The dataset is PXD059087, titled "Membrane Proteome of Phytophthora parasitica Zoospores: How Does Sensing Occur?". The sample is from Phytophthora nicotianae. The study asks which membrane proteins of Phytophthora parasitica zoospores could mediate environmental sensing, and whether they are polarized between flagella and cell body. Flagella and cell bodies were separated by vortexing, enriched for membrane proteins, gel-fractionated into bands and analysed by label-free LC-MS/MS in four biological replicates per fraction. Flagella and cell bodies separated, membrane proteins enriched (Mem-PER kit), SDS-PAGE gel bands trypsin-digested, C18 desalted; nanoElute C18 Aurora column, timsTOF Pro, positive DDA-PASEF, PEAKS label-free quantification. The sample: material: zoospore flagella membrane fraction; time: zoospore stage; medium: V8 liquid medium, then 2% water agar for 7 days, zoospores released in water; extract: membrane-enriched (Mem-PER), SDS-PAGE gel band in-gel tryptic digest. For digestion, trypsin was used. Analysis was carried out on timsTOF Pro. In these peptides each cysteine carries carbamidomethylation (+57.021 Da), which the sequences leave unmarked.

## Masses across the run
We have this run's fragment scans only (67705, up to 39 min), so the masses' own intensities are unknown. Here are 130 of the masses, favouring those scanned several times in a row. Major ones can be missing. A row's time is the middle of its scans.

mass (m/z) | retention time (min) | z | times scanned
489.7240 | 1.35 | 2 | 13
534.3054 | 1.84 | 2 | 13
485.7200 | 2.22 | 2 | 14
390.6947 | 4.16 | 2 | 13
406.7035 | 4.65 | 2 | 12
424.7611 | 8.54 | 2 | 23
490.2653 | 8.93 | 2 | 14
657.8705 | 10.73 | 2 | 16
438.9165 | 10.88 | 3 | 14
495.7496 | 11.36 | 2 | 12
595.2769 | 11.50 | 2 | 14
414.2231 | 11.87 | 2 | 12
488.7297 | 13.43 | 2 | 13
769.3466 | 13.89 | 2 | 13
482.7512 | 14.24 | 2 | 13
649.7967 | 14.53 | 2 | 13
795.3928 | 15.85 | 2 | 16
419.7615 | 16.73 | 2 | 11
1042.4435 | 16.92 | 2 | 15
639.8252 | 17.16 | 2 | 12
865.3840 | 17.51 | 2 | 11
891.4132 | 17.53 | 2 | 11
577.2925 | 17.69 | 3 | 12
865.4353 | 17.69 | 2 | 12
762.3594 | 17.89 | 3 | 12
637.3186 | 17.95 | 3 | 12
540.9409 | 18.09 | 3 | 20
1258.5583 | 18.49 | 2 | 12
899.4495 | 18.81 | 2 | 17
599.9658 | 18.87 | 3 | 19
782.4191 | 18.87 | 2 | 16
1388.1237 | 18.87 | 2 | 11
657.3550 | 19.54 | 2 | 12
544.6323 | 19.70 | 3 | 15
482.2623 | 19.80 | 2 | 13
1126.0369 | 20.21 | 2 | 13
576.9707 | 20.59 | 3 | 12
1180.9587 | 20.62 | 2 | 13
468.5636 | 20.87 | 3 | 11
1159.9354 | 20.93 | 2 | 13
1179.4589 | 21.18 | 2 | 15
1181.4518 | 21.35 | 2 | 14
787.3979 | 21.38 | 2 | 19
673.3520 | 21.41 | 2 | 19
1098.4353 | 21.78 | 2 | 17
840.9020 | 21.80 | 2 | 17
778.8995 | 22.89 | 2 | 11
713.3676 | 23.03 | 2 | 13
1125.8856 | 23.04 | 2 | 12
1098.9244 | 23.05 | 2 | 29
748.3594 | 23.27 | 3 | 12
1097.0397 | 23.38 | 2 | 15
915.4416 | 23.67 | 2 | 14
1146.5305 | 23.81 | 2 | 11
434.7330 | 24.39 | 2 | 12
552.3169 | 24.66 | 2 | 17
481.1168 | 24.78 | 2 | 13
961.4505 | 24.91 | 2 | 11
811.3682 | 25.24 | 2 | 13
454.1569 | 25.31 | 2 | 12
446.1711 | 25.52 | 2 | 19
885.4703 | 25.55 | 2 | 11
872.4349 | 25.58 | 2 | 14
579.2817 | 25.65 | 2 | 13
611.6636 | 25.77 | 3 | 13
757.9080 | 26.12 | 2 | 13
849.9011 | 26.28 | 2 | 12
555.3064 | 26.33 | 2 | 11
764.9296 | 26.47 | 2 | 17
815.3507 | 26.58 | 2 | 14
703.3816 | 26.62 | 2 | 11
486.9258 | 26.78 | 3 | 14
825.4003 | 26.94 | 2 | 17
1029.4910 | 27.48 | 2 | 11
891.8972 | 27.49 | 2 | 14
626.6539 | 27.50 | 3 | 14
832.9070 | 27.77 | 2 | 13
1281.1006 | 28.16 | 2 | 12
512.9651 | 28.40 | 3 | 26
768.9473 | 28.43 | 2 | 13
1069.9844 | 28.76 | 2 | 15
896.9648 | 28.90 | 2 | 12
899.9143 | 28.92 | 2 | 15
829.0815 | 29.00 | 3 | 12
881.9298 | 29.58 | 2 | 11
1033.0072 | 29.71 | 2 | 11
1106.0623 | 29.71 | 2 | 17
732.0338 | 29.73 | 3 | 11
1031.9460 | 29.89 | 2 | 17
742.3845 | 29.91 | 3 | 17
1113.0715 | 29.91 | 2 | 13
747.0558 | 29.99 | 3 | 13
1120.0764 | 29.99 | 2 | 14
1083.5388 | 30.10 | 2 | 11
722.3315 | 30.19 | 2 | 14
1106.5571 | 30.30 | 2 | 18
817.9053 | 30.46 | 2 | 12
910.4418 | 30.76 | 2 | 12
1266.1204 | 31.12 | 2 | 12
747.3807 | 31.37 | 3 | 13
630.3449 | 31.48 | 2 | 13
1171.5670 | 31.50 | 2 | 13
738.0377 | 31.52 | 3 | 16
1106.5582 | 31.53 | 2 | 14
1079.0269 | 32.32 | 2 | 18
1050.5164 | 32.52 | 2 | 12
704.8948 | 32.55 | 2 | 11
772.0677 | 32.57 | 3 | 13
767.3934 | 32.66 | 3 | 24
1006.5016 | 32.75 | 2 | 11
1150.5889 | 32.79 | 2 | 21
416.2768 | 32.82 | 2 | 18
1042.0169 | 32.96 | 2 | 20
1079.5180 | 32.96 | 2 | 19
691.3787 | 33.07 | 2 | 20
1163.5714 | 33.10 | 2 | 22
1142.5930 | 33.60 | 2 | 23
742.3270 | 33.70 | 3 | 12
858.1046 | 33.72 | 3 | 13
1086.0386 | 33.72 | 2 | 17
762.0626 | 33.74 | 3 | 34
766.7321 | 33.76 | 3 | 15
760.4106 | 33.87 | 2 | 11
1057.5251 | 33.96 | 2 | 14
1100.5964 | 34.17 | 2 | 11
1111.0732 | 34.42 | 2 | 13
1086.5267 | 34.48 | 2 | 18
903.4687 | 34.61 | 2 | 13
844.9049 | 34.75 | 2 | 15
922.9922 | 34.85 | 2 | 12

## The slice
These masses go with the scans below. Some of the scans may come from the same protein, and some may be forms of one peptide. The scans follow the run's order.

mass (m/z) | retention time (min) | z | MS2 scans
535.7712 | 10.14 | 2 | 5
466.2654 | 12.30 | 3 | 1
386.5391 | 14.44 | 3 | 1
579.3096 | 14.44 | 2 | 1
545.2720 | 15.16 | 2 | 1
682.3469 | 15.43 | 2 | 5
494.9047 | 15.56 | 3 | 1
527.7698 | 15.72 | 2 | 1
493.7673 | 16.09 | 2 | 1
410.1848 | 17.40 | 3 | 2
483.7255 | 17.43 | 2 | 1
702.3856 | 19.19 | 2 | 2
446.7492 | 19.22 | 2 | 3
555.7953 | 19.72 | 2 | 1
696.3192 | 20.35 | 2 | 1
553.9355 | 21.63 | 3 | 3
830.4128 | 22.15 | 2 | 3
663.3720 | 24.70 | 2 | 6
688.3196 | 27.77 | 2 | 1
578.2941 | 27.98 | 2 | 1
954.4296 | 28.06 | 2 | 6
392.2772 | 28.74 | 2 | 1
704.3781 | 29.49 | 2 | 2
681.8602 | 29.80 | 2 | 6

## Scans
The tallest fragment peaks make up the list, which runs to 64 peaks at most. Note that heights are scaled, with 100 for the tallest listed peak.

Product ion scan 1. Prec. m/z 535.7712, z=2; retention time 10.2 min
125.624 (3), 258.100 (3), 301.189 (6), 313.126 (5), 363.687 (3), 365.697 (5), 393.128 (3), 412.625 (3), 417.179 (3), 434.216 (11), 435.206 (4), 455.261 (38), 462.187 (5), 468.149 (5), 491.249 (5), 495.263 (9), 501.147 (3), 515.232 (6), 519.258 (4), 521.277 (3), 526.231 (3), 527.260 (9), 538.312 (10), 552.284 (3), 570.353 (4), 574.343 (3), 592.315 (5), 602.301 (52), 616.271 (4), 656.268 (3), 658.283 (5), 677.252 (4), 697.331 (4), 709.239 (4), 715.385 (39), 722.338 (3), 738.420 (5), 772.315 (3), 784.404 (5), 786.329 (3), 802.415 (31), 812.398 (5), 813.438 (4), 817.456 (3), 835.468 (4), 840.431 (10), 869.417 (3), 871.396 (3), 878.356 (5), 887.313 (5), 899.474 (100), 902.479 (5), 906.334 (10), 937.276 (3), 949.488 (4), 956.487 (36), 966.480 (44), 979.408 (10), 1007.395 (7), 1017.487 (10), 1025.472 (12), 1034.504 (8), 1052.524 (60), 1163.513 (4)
ID: NGPSLM[+15.9949]PGGPK
Confidence in the match: 99%
Marked peaks:
y3 301.189
y5 455.261
precursor-NH3 2+ 527.260
b6-CH4SO 552.284
y6 602.301
b6 616.271
y7 715.385
y8-CH4SO 738.420
y8-H2O 784.404
y8 802.415
y9-CH4SO 835.468
y9 899.474
y10 956.487

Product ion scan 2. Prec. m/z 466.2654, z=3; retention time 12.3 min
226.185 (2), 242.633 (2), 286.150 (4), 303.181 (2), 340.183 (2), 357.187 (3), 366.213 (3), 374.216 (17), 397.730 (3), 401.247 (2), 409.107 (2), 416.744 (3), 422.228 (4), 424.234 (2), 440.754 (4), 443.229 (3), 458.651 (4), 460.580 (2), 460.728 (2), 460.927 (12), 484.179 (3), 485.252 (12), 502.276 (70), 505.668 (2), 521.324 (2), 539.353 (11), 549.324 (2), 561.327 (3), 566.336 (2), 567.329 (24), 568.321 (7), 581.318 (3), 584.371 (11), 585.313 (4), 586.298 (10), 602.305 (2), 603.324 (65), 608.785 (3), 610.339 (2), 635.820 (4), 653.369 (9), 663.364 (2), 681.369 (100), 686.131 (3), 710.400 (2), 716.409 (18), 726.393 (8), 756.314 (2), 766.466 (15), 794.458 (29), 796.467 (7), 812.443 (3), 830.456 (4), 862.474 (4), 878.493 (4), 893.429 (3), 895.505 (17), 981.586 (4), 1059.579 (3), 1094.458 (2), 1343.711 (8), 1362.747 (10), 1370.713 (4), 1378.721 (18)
ID: ERLPANLTQAQR
Confidence in the match: 99%
Marked peaks:
b2 286.150
y2 303.181
y3-NH3 357.187
y3 374.216
b7 2+ 397.730
y4-NH3 485.252
y4 502.276
b5-H2O 549.324
b5 567.329
y5-H2O 585.313
y5-NH3 586.298
y5 603.324
b6-H2O 663.364
b6 681.369
y6 716.409
a7 766.466
b7 794.458
y7-H2O 812.443
y7 830.456
b8 895.505

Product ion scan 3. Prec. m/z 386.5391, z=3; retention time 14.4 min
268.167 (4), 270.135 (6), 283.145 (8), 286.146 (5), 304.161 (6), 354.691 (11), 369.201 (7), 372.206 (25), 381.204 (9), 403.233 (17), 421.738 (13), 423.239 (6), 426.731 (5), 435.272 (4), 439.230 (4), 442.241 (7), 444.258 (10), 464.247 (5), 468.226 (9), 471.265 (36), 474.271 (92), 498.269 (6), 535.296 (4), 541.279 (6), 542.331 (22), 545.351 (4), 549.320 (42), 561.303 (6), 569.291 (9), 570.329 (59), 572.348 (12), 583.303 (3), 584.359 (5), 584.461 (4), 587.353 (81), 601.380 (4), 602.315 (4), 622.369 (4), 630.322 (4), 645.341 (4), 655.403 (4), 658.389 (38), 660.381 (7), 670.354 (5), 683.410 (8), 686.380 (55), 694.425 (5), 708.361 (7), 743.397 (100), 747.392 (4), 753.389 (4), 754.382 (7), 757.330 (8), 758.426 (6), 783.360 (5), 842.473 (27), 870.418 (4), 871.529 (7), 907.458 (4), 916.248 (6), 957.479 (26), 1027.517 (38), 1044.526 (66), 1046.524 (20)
ID: ISDVGHNFIR
Confidence in the match: 99%
Marked peaks:
y6 2+ 372.206
y7 2+ 421.738
y3 435.272
y4 549.320
y5 686.380
y6 743.397
y7 842.473
b8 870.418
y8 957.479
y9-NH3 1027.517
y9 1044.526

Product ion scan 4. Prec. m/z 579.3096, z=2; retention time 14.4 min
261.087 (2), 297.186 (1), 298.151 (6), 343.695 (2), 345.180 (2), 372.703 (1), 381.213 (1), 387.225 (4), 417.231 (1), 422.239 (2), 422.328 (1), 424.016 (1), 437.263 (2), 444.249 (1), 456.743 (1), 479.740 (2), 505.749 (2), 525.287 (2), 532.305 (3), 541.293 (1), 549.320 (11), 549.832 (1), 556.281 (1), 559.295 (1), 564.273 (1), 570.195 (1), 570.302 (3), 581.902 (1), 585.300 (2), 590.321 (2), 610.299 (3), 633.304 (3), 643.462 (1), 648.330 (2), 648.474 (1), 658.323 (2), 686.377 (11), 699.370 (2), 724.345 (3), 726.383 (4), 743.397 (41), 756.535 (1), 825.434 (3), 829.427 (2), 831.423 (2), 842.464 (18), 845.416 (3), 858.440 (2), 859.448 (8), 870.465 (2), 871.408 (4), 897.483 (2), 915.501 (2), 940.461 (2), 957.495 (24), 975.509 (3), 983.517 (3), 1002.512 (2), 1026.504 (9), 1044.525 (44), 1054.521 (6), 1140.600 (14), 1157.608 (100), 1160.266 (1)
The same neutral mass as scan 3, in a different charge state and at about the same time. The peaks in common include scan 3's y4, y5, y6, y7, y8 and y9.
ID: ISDVGHNFIR
Confidence in the match: 99%
Marked peaks:
y5 2+ 343.695
y4 549.320
precursor-H2O 2+ 570.302
y5 686.377
y6-NH3 726.383
y6 743.397
y7-NH3 825.434
y7 842.464
y8-NH3 940.461
y8 957.495
y9-H2O 1026.504
y9 1044.525
precursor 1157.608

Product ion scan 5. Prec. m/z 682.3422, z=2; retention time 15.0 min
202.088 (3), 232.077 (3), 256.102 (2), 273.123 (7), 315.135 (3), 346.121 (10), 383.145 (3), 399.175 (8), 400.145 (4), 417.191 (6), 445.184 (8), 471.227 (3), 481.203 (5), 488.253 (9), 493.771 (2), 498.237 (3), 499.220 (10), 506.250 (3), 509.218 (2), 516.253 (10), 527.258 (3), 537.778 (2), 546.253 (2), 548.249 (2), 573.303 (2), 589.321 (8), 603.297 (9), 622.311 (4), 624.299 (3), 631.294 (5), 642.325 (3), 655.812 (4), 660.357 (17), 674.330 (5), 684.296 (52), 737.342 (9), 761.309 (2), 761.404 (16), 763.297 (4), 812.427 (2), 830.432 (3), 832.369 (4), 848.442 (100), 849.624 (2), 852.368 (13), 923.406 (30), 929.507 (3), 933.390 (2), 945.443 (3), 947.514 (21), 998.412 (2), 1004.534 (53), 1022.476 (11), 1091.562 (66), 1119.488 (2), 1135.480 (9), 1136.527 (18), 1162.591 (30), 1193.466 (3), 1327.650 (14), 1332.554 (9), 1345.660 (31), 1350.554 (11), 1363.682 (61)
ID: SNASGVSTAEELAK
Confidence in the match: 99%
Marked peaks:
b3 273.123
b5-NH3 400.145
y10-H2O 2+ 493.771
b6-H2O 498.237
b6-NH3 499.220
y11-NH3 2+ 537.778
y5 589.321
y6 660.357
y7 761.404
y8-H2O 830.432
y8 848.442
y9-H2O 929.507
y9 947.514
y10 1004.534
y11 1091.562
y12 1162.591
precursor 1363.682

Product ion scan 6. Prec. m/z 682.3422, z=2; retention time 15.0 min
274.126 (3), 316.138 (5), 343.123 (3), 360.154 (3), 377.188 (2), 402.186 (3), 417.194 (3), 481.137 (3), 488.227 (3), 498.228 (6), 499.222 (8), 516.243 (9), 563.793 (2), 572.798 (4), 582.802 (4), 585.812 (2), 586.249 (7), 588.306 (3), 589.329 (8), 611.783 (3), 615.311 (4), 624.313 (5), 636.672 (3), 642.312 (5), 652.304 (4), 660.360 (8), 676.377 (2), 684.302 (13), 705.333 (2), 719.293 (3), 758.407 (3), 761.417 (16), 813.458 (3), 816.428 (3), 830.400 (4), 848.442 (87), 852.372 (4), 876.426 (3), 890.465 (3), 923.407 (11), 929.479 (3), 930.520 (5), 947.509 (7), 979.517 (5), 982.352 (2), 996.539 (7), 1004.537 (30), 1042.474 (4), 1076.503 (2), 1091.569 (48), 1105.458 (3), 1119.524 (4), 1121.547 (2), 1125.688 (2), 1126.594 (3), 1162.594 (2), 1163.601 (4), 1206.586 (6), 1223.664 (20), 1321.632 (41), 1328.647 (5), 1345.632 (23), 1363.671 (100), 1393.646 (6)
Same precursor as scan 5 and at about the same time. Shared peaks include that scan's y5, y6, y7, y8, y9, y10, y11 and y12.
ID: SNASGVSTAEELAK
Confidence in the match: 99%
Marked peaks:
b4-NH3 343.123
b4 360.154
b6-H2O 498.228
b6-NH3 499.222
b6 516.243
y12-H2O 2+ 572.798
b7-NH3 586.249
y5 589.329
y6 660.360
y7 761.417
y8 848.442
y9 947.509
y10 1004.537
y11 1091.569
y12 1162.594
precursor 1363.671

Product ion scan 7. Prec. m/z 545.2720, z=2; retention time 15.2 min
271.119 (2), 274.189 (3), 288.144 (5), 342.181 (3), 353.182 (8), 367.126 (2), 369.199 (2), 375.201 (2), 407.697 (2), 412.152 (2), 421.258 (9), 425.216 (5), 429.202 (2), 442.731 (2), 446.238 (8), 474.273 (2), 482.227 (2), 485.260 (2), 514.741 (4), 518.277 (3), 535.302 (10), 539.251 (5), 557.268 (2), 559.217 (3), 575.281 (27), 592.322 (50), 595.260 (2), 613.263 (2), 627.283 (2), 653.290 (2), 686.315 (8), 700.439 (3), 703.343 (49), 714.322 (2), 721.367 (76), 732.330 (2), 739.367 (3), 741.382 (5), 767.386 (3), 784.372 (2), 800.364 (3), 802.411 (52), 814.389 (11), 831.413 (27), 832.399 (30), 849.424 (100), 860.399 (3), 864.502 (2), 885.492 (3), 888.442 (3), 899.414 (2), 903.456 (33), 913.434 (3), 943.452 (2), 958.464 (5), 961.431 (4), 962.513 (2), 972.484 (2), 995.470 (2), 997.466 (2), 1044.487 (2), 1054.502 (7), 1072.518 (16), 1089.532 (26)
ID: WTVQEAAER
Confidence in the match: 99%
Marked peaks:
y5 2+ 288.144
y3 375.201
y4 446.238
y5-H2O 557.268
y5 575.281
b5-NH3 627.283
y6-NH3 686.315
y6 703.343
y7 802.411
y8 903.456
precursor 1089.532

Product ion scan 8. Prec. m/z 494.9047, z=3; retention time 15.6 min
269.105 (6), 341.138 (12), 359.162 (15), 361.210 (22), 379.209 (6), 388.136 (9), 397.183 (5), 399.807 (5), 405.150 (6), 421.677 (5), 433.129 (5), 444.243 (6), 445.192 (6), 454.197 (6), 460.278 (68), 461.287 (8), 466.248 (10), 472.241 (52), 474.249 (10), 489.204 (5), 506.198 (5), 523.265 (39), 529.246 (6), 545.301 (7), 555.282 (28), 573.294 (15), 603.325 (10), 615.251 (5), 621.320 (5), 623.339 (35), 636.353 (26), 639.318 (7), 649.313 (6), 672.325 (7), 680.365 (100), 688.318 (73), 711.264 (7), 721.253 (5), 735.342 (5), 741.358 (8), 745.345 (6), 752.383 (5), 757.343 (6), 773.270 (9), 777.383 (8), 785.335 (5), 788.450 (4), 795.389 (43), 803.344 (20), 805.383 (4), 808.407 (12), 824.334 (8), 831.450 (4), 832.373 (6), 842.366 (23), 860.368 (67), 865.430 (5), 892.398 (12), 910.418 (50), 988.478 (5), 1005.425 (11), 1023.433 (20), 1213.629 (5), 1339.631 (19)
ID: KDDLTDDGYVVDK
Confidence in the match: 99%
Marked peaks:
b3 359.162
y3 361.210
b8-H2O 2+ 421.677
internal DDLT 445.192
y4 460.278
b4 472.241
b5-H2O 555.282
b5 573.294
y5 623.339
y6 680.365
b6 688.318
y7-H2O 777.383
b7-H2O 785.335
y7 795.389
b7 803.344
a8 832.373
b8-H2O 842.366
b8 860.368
y8 910.418
b9-H2O 1005.425
b9 1023.433

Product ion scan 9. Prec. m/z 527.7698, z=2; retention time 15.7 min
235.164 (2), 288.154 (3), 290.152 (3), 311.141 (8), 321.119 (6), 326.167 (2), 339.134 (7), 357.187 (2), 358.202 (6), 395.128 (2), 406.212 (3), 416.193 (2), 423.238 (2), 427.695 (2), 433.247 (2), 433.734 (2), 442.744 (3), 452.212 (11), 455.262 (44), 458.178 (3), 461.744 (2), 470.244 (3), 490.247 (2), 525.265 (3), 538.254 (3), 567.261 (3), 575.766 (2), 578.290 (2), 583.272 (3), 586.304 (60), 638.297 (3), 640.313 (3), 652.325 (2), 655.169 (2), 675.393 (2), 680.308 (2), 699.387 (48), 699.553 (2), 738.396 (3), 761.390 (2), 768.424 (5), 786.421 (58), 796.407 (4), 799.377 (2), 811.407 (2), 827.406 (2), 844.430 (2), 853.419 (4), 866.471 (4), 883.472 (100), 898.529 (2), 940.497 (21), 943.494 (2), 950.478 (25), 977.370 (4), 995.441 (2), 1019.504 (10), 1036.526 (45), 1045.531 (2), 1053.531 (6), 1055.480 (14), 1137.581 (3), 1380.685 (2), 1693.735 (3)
Relative to scan 1, the neutral mass is about 16.00 Da lighter. The peaks in common include that scan's y5. Moved by the same mass: scan 1's y6 to 586.304, y7 to 699.387, y8 to 786.421, y9 to 883.472, y10 to 940.497.
ID: NGPSLMPGGPK
Confidence in the match: 99%
Marked peaks:
b4-NH3 339.134
b5-NH3 452.212
y5 455.262
y10-H2O 2+ 461.744
y6 586.304
b7-NH3 680.308
y7 699.387
y8 786.421
y9 883.472
y10 940.497

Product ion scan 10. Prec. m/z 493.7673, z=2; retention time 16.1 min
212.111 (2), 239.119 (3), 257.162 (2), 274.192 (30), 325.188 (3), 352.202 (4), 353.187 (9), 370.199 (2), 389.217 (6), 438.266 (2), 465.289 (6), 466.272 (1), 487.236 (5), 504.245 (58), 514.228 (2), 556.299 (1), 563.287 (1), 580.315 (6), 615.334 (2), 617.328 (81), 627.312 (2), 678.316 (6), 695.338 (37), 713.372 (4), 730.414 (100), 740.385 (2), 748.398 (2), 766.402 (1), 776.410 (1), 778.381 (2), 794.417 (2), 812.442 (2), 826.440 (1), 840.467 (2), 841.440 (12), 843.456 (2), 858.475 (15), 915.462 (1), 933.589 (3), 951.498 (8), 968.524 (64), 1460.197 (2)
ID: QQLIDDVR
Confidence in the match: 99%
Marked peaks:
y2-NH3 257.162
y2 274.192
b3-H2O 352.202
b3-NH3 353.187
y3 389.217
b4-H2O 465.289
b4-NH3 466.272
y4 504.245
b5-H2O 580.315
y5 617.328
b6-H2O 695.338
y6 730.414
b7-H2O 794.417
y7-H2O 840.467
y7-NH3 841.440
y7 858.475

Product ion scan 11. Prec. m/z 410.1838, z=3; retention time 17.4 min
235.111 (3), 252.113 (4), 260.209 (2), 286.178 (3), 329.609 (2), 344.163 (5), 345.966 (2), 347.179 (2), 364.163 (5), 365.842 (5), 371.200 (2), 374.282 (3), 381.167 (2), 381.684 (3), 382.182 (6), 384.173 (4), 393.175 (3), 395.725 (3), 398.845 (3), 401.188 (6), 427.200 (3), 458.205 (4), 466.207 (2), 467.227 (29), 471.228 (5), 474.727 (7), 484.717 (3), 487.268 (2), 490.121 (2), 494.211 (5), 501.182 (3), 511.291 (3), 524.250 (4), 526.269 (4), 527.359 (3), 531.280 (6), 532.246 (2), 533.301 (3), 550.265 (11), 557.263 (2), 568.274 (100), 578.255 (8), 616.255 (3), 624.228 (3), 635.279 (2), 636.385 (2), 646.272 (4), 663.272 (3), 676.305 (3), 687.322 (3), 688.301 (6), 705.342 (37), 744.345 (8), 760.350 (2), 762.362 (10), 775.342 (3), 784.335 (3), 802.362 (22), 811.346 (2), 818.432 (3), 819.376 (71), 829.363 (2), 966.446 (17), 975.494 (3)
ID: DFFGGHTYER
Confidence in the match: 99%
Marked peaks:
a2 235.111
internal GGH 252.113
y5-H2O 2+ 344.163
y6 2+ 381.684
a3 382.182
y7-H2O 2+ 401.188
y3 467.227
y8-H2O 2+ 474.727
y4-H2O 550.265
y9 2+ 557.263
y4 568.274
y5-H2O 687.322
y5-NH3 688.301
y5 705.342
y6-H2O 744.345
y6 762.362
y7-NH3 802.362
y7 819.376
y8 966.446

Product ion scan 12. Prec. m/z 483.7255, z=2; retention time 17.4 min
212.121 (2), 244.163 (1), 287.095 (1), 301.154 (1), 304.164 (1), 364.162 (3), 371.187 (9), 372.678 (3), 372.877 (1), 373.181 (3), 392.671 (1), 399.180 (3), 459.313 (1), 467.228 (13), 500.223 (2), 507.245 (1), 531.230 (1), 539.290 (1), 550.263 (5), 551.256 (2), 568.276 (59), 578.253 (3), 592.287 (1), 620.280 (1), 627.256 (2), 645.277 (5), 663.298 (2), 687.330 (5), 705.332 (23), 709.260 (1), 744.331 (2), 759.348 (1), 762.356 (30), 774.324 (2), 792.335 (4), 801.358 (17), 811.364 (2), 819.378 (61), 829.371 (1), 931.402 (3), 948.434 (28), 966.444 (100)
Against scan 11, the neutral mass is about 262.09 Da lighter. Recurring here: that scan's y3, y4, y5, y6 and y7.
ID: FGGHTYER
Confidence in the match: 99%
Marked peaks:
y2 304.164
a4 371.187
y6-H2O 2+ 372.678
b4 399.180
y3 467.228
b5 500.223
y4-H2O 550.263
y4 568.276
b6-H2O 645.277
b6 663.298
y5-H2O 687.330
y5 705.332
y6 762.356
b7-H2O 774.324
b7 792.335
y7 819.378
precursor 966.444

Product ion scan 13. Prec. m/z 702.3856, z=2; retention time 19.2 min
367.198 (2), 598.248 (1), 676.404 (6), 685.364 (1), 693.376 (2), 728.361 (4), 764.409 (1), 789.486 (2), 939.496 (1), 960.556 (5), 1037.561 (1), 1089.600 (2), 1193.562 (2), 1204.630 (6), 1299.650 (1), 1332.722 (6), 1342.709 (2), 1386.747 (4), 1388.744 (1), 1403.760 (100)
ID: AKDEGNLPLVGYK
Confidence in the match: 99%
Marked peaks:
y3 367.198
b6-NH3 598.248
y6 676.404
precursor-H2O 2+ 693.376
b7 728.361
y7 789.486
y9 960.556
b10 1037.561
y10 1089.600
y11 1204.630
y12 1332.722
precursor 1403.760

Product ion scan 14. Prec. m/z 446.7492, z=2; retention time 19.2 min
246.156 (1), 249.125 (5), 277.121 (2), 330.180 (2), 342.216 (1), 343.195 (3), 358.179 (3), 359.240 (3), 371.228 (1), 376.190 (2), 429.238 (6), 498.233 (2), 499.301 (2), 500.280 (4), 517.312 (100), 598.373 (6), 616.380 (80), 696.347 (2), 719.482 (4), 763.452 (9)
ID: EFVASLAR
Confidence in the match: 99%
Marked peaks:
y2 246.156
a2 249.125
b2 277.121
y3-NH3 342.216
b3-H2O 358.179
y3 359.240
internal VASL 371.228
b3 376.190
y4-NH3 429.238
y5-H2O 499.301
y5-NH3 500.280
y5 517.312
y6-H2O 598.373
y6 616.380
y7 763.452

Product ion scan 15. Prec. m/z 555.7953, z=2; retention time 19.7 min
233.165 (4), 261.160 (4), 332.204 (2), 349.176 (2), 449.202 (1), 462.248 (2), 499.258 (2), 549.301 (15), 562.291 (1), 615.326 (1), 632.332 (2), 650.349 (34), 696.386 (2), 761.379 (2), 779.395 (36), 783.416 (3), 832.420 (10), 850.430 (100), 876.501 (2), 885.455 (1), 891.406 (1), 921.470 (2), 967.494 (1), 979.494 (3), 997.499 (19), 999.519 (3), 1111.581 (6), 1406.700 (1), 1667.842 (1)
ID: LFAETSLSSR
Confidence in the match: 99%
Marked peaks:
a2 233.165
b2 261.160
internal FAET 449.202
y9 2+ 499.258
y5 549.301
b5 562.291
y6-H2O 632.332
y6 650.349
y7-H2O 761.379
y7 779.395
y8-H2O 832.420
y8 850.430
y9-H2O 979.494
y9 997.499

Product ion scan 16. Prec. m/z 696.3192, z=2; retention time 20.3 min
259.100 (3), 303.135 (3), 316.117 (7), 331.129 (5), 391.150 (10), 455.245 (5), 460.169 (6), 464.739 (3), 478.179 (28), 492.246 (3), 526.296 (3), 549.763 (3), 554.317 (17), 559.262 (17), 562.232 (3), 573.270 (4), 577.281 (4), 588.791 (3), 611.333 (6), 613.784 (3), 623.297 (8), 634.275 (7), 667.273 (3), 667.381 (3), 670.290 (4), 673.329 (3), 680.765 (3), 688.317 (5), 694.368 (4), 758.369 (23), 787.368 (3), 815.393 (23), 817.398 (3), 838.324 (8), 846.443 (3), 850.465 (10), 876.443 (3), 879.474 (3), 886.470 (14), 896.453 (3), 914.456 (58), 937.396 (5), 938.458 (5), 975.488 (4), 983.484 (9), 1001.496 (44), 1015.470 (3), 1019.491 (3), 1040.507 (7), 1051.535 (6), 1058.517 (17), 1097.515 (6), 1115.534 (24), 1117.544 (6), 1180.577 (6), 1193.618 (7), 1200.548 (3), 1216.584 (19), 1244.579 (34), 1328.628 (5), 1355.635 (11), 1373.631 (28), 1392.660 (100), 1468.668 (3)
ID: GIHFVGM[+15.9949]GVSGGEE
Confidence in the match: 99%
Marked peaks:
y3-H2O 316.117
internal SGGE 331.129
y4 391.150
b4 455.245
y5-H2O 460.169
y5 478.179
b10-H2O 2+ 492.246
b5 554.317
b6 611.333
b13-H2O 2+ 613.784
y7 634.275
b7-CH4SO 694.368
b7 758.369
b8 815.393
y9 838.324
b9-CH4SO 850.465
a9 886.470
b9-H2O 896.453
b9 914.456
y10 937.396
b10-H2O 983.484
b10 1001.496
b11-H2O 1040.507
b12-CH4SO 1051.535
b11 1058.517
b12-H2O 1097.515
b12 1115.534
b13-CH4SO 1180.577
a13 1216.584
b13 1244.579

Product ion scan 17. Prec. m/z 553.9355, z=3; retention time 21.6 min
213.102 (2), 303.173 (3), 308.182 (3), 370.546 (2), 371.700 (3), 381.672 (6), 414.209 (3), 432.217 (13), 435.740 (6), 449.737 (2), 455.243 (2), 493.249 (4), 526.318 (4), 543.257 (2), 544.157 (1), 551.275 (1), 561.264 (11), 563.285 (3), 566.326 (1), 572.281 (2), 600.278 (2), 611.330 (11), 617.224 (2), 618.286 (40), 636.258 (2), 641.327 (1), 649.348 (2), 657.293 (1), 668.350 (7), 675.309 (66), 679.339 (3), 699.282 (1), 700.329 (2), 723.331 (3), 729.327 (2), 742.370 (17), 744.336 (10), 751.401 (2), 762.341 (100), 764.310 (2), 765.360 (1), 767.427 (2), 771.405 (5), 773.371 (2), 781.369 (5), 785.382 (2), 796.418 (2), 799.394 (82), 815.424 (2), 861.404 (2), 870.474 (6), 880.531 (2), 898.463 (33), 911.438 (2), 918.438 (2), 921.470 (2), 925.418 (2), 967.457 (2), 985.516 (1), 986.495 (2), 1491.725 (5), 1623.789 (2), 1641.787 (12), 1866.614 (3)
ID: GIHFVGMGVSGGEEGAR
Confidence in the match: 99%
Marked peaks:
y3 303.173
y8 2+ 381.672
y4-H2O 414.209
y4 432.217
b9 2+ 449.737
b4 455.243
b10 2+ 493.249
y5-H2O 543.257
y5 561.264
y6-H2O 600.278
b6 611.330
y6 618.286
y7-H2O 657.293
y7 675.309
b7 742.370
y8-H2O 744.336
y8 762.341
b8-H2O 781.369
b8 799.394
y9 861.404
b9 898.463
y10 918.438

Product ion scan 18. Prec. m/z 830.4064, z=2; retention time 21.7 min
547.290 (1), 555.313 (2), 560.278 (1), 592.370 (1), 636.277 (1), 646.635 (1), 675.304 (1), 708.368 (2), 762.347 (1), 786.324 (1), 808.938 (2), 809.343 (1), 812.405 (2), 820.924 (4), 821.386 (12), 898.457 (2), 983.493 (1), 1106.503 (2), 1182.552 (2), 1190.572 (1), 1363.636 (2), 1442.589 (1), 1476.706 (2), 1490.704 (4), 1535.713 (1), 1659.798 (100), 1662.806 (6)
The same neutral mass as scan 17, at another charge and at about the same time. Shared peaks include scan 17's b9, y7 and y8.
ID: GIHFVGMGVSGGEEGAR
Confidence in the match: 60%
Alternatives: something else, probability 40%
Marked peaks:
y7 675.304
y8 762.347
precursor-H2O 2+ 821.386
b9 898.457
y12 1106.503
precursor 1659.798

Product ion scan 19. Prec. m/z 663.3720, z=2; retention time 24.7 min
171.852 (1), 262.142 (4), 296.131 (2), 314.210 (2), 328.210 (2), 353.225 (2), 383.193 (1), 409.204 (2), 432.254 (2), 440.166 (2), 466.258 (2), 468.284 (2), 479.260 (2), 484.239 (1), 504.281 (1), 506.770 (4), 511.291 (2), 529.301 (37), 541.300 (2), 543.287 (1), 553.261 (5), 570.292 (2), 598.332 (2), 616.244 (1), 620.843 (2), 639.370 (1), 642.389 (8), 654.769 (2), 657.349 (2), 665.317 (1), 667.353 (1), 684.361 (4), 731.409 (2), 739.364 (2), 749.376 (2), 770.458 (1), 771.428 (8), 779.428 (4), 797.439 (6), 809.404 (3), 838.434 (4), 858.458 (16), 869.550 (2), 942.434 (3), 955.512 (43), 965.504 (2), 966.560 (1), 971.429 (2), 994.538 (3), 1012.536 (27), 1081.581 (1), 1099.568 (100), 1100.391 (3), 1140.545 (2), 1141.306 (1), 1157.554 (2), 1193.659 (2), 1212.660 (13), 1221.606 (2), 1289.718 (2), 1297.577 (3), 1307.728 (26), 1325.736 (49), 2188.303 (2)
ID: ILSGPSEIPAVDK
Confidence in the match: 99%
Marked peaks:
y2 262.142
b3 314.210
b4-H2O 353.225
internal PAVD 383.193
b5 468.284
y10 2+ 506.770
y5-H2O 511.291
y5 529.301
y6 642.389
b7 684.361
y7 771.428
b8-H2O 779.428
b8 797.439
y8 858.458
y9 955.512
y10-H2O 994.538
y10 1012.536
y11 1099.568
y12 1212.660
precursor 1325.736

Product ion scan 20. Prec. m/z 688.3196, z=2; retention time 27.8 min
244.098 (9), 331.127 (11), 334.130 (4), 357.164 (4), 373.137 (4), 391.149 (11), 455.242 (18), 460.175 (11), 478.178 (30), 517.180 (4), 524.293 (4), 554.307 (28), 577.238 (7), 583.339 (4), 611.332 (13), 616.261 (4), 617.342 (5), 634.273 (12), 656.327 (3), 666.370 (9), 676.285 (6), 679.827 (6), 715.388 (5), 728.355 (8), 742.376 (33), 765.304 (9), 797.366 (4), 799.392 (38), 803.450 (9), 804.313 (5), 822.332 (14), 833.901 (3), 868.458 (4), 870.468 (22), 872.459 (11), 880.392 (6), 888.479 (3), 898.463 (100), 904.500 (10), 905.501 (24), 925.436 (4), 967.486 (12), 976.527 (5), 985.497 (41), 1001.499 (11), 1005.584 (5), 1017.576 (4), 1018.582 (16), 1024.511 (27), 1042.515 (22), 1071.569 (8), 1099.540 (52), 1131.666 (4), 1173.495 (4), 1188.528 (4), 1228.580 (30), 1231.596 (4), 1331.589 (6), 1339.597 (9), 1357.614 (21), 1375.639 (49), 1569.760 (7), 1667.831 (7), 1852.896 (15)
Compared with scan 16, the neutral mass is about 16.00 Da lighter. The peaks in common include scan 16's b4, b5, b6, y4, y5 and y7. Moved by the same mass: that scan's b7 to 742.376, b8 to 799.392, b9 to 898.463, b10 to 985.497, b11 to 1042.515.
ID: GIHFVGMGVSGGEE
Confidence in the match: 99%
Marked peaks:
internal SGGE 331.127
y3 334.130
y4-H2O 373.137
y4 391.149
b4 455.242
y5-H2O 460.175
y5 478.178
b5 554.307
y6 577.238
a6 583.339
b6 611.332
y7-H2O 616.261
y7 634.273
b7 742.376
y8 765.304
b8 799.392
y9-H2O 804.313
y9 822.332
a9 870.468
b9 898.463
b10-H2O 967.486
b10 985.497
b11-H2O 1024.511
b11 1042.515
b12 1099.540
b13 1228.580
precursor 1375.639

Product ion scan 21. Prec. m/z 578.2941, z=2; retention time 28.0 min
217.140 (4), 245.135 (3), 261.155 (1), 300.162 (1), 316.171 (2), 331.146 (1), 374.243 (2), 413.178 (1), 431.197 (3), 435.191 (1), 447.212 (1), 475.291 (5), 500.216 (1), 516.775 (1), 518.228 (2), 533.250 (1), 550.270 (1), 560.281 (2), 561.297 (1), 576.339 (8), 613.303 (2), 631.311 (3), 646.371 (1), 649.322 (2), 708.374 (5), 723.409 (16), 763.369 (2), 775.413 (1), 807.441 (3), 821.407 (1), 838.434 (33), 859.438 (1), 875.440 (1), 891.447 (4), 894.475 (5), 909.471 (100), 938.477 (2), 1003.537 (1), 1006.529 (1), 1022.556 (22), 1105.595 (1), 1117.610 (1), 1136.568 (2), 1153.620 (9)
ID: NFSVFVTEGR
Confidence in the match: 85%
Alternatives: something else, probability 15%
Marked peaks:
b3-H2O 331.146
b4-NH3 431.197
y5 561.297
y6 708.374
y7 807.441
y8 894.475
Probable second peptide in the scan: MLADFTTLNK/2 at m/z 577.30, with y2 261.155, b3 316.171, y3 374.243, y4 475.291, y5 576.339, y7 838.434, y8 909.471, y9 1022.556

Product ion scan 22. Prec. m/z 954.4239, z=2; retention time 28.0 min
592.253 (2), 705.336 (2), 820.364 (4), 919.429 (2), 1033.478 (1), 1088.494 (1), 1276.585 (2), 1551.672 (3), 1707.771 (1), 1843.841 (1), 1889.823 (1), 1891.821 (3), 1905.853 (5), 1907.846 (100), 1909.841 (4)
ID: EAGVQM[+15.9949]GWNVDLGECAR
Confidence in the match: 90%
Marked peaks:
y5 592.253
y6 705.336
y7 820.364
y8 919.429
y9 1033.478
b10 1088.494
y11 1276.585
y13 1551.672
y15 1707.771
precursor 1907.846

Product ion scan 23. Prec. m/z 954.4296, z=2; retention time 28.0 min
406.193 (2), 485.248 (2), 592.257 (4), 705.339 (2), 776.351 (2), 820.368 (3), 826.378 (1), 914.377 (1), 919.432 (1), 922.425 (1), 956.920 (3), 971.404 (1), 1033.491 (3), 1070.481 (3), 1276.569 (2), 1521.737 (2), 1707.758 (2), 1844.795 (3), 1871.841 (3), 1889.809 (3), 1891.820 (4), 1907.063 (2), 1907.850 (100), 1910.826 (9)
The same precursor as scan 22 and at about the same time. Recurring here: scan 22's y5, y6, y7, y8, y9, y11 and y15.
ID: EAGVQM[+15.9949]GWNVDLGECAR
Confidence in the match: 99%
Marked peaks:
y3 406.193
b5 485.248
y5 592.257
y6 705.339
y13 2+ 776.351
y7 820.368
y8 919.432
precursor-CH4SO 2+ 922.425
b9-H2O 971.404
y9 1033.491
b10-H2O 1070.481
y11 1276.569
y15 1707.758
precursor 1907.850

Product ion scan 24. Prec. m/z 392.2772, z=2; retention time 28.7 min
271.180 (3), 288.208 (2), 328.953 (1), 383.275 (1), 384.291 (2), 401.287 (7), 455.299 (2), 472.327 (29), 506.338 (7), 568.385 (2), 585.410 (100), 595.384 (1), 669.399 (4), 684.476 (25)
ID: VVIALLR
Confidence in the match: 98%
Marked peaks:
y2-NH3 271.180
y2 288.208
precursor-H2O 2+ 383.275
y3 401.287
y4-NH3 455.299
y4 472.327
y5-NH3 568.385
y5 585.410
y6 684.476

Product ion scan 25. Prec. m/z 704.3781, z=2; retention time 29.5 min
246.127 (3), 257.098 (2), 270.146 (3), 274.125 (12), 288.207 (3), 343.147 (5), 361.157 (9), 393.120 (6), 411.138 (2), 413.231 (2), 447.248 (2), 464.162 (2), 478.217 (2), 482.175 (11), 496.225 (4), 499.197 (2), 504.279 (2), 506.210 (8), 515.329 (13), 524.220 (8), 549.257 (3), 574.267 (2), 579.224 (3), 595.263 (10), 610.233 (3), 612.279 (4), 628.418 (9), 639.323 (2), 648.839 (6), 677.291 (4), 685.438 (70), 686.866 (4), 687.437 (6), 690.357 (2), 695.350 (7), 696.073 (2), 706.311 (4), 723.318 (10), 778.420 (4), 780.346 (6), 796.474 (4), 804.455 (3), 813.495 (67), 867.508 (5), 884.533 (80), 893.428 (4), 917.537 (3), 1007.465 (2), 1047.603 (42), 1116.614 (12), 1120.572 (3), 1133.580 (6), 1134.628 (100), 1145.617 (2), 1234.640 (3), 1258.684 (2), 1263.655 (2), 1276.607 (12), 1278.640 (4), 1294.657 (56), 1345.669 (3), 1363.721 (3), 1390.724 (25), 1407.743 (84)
ID: ICSYAQGLNLIR
Confidence in the match: 99%
Marked peaks:
a2 246.127
b2 274.125
y2 288.207
b3-H2O 343.147
b3 361.157
internal CSY 411.138
internal CSYA 482.175
a4 496.225
b4-H2O 506.210
y4 515.329
b4 524.220
b5 595.263
y5 628.418
y11-NH3 2+ 639.323
y6 685.438
b6 723.318
b7 780.346
y7-NH3 796.474
y7 813.495
y8-NH3 867.508
y8 884.533
b8 893.428
b9 1007.465
y9 1047.603
y10-H2O 1116.614
b10 1120.572
y10 1134.628
y11 1294.657
precursor 1407.743

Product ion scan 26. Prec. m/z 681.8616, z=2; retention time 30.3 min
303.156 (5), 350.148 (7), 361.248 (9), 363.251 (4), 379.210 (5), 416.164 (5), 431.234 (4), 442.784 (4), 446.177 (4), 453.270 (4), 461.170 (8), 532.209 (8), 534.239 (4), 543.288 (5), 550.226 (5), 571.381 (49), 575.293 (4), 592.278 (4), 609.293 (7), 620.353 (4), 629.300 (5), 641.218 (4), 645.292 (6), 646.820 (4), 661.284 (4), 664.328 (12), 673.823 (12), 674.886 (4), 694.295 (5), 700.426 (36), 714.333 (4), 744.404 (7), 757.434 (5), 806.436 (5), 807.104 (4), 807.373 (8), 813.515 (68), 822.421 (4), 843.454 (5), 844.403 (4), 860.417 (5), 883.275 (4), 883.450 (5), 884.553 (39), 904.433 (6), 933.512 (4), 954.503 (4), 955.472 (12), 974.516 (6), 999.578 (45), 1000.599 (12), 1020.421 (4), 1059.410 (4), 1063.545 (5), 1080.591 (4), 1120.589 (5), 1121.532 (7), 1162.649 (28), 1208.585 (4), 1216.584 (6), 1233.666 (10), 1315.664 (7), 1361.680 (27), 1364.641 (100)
ID: EAYDALEPIITK
Confidence in the match: 99%
Marked peaks:
y3 361.248
y8 2+ 442.784
b4-H2O 461.170
b5-H2O 532.209
b5 550.226
y5 571.381
b6-H2O 645.292
y6 700.426
y7 813.515
y8 884.553
y9 999.578
y10 1162.649
y11 1233.666

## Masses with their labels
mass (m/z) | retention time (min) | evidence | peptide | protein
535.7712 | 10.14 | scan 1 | NGPSLM[+15.9949]PGGPK | 6-phosphogluconate dehydrogenase, decarboxylating (W2LB39)
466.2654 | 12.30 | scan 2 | ERLPANLTQAQR | 6-phosphogluconate dehydrogenase, decarboxylating (W2LB39)
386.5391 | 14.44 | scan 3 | ISDVGHNFIR | Translation initiation factor eIF2B subunit alpha (W2HYX2)
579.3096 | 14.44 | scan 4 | ISDVGHNFIR | Translation initiation factor eIF2B subunit alpha (W2HYX2)
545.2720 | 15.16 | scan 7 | WTVQEAAER | 6-phosphogluconate dehydrogenase, decarboxylating (W2LB39)
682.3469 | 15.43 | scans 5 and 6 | SNASGVSTAEELAK | Translation initiation factor eIF2B subunit alpha (W2HYX2)
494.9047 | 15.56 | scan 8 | KDDLTDDGYVVDK | 6-phosphogluconate dehydrogenase, decarboxylating (W2LB39)
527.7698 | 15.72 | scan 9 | NGPSLMPGGPK | 6-phosphogluconate dehydrogenase, decarboxylating (W2LB39)
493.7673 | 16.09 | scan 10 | QQLIDDVR | 6-phosphogluconate dehydrogenase, decarboxylating (W2LB39)
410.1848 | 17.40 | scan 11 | DFFGGHTYER | 6-phosphogluconate dehydrogenase, decarboxylating (W2LB39)
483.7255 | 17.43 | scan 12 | FGGHTYER | 6-phosphogluconate dehydrogenase, decarboxylating (W2LB39)
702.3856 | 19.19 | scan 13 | AKDEGNLPLVGYK | 6-phosphogluconate dehydrogenase, decarboxylating (W2LB39)
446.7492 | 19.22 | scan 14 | EFVASLAR | 6-phosphogluconate dehydrogenase, decarboxylating (W2LB39)
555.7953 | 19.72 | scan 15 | LFAETSLSSR | Translation initiation factor eIF2B subunit alpha (W2HYX2)
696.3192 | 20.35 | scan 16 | GIHFVGM[+15.9949]GVSGGEE | 6-phosphogluconate dehydrogenase, decarboxylating (W2LB39)
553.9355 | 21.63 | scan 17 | GIHFVGMGVSGGEEGAR | 6-phosphogluconate dehydrogenase, decarboxylating (W2LB39)
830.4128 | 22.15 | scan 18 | GIHFVGMGVSGGEEGAR (uncertain) | 6-phosphogluconate dehydrogenase, decarboxylating (W2LB39), if the peptide is right
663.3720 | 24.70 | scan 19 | ILSGPSEIPAVDK | 6-phosphogluconate dehydrogenase, decarboxylating (W2LB39)
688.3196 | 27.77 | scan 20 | GIHFVGMGVSGGEE | 6-phosphogluconate dehydrogenase, decarboxylating (W2LB39)
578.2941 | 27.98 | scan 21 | NFSVFVTEGR | Translation initiation factor eIF2B subunit alpha (W2HYX2)
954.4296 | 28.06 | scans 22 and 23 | EAGVQM[+15.9949]GWNVDLGECAR | 6-phosphogluconate dehydrogenase, decarboxylating (W2LB39)
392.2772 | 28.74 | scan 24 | VVIALLR | Translation initiation factor eIF2B subunit alpha (W2HYX2)
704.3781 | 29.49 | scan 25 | ICSYAQGLNLIR | 6-phosphogluconate dehydrogenase, decarboxylating (W2LB39)
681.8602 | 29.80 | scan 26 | EAYDALEPIITK | 6-phosphogluconate dehydrogenase, decarboxylating (W2LB39)

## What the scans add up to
- Scans 1, 2, 7, 8, 9, 10, 11, 12, 13, 14, 16, 17, 19, 20, 22, 23, 25 and 26: 15 peptides of 6-phosphogluconate dehydrogenase, decarboxylating (L917_08051, W2LB39). These scans cover residues 82-94, 98-105, 158-197, 280-292, 305-313, 342-362, 370-398 and 474-495 of its 524 residues. Scan 18 may belong here too.
- Scans 3, 4, 5, 6, 15, 21 and 24: 5 peptides of Translation initiation factor eIF2B subunit alpha (L916_19893, W2HYX2). These scans cover residues 110-119, 122-131, 144-150 and 157-180 of its 320 residues.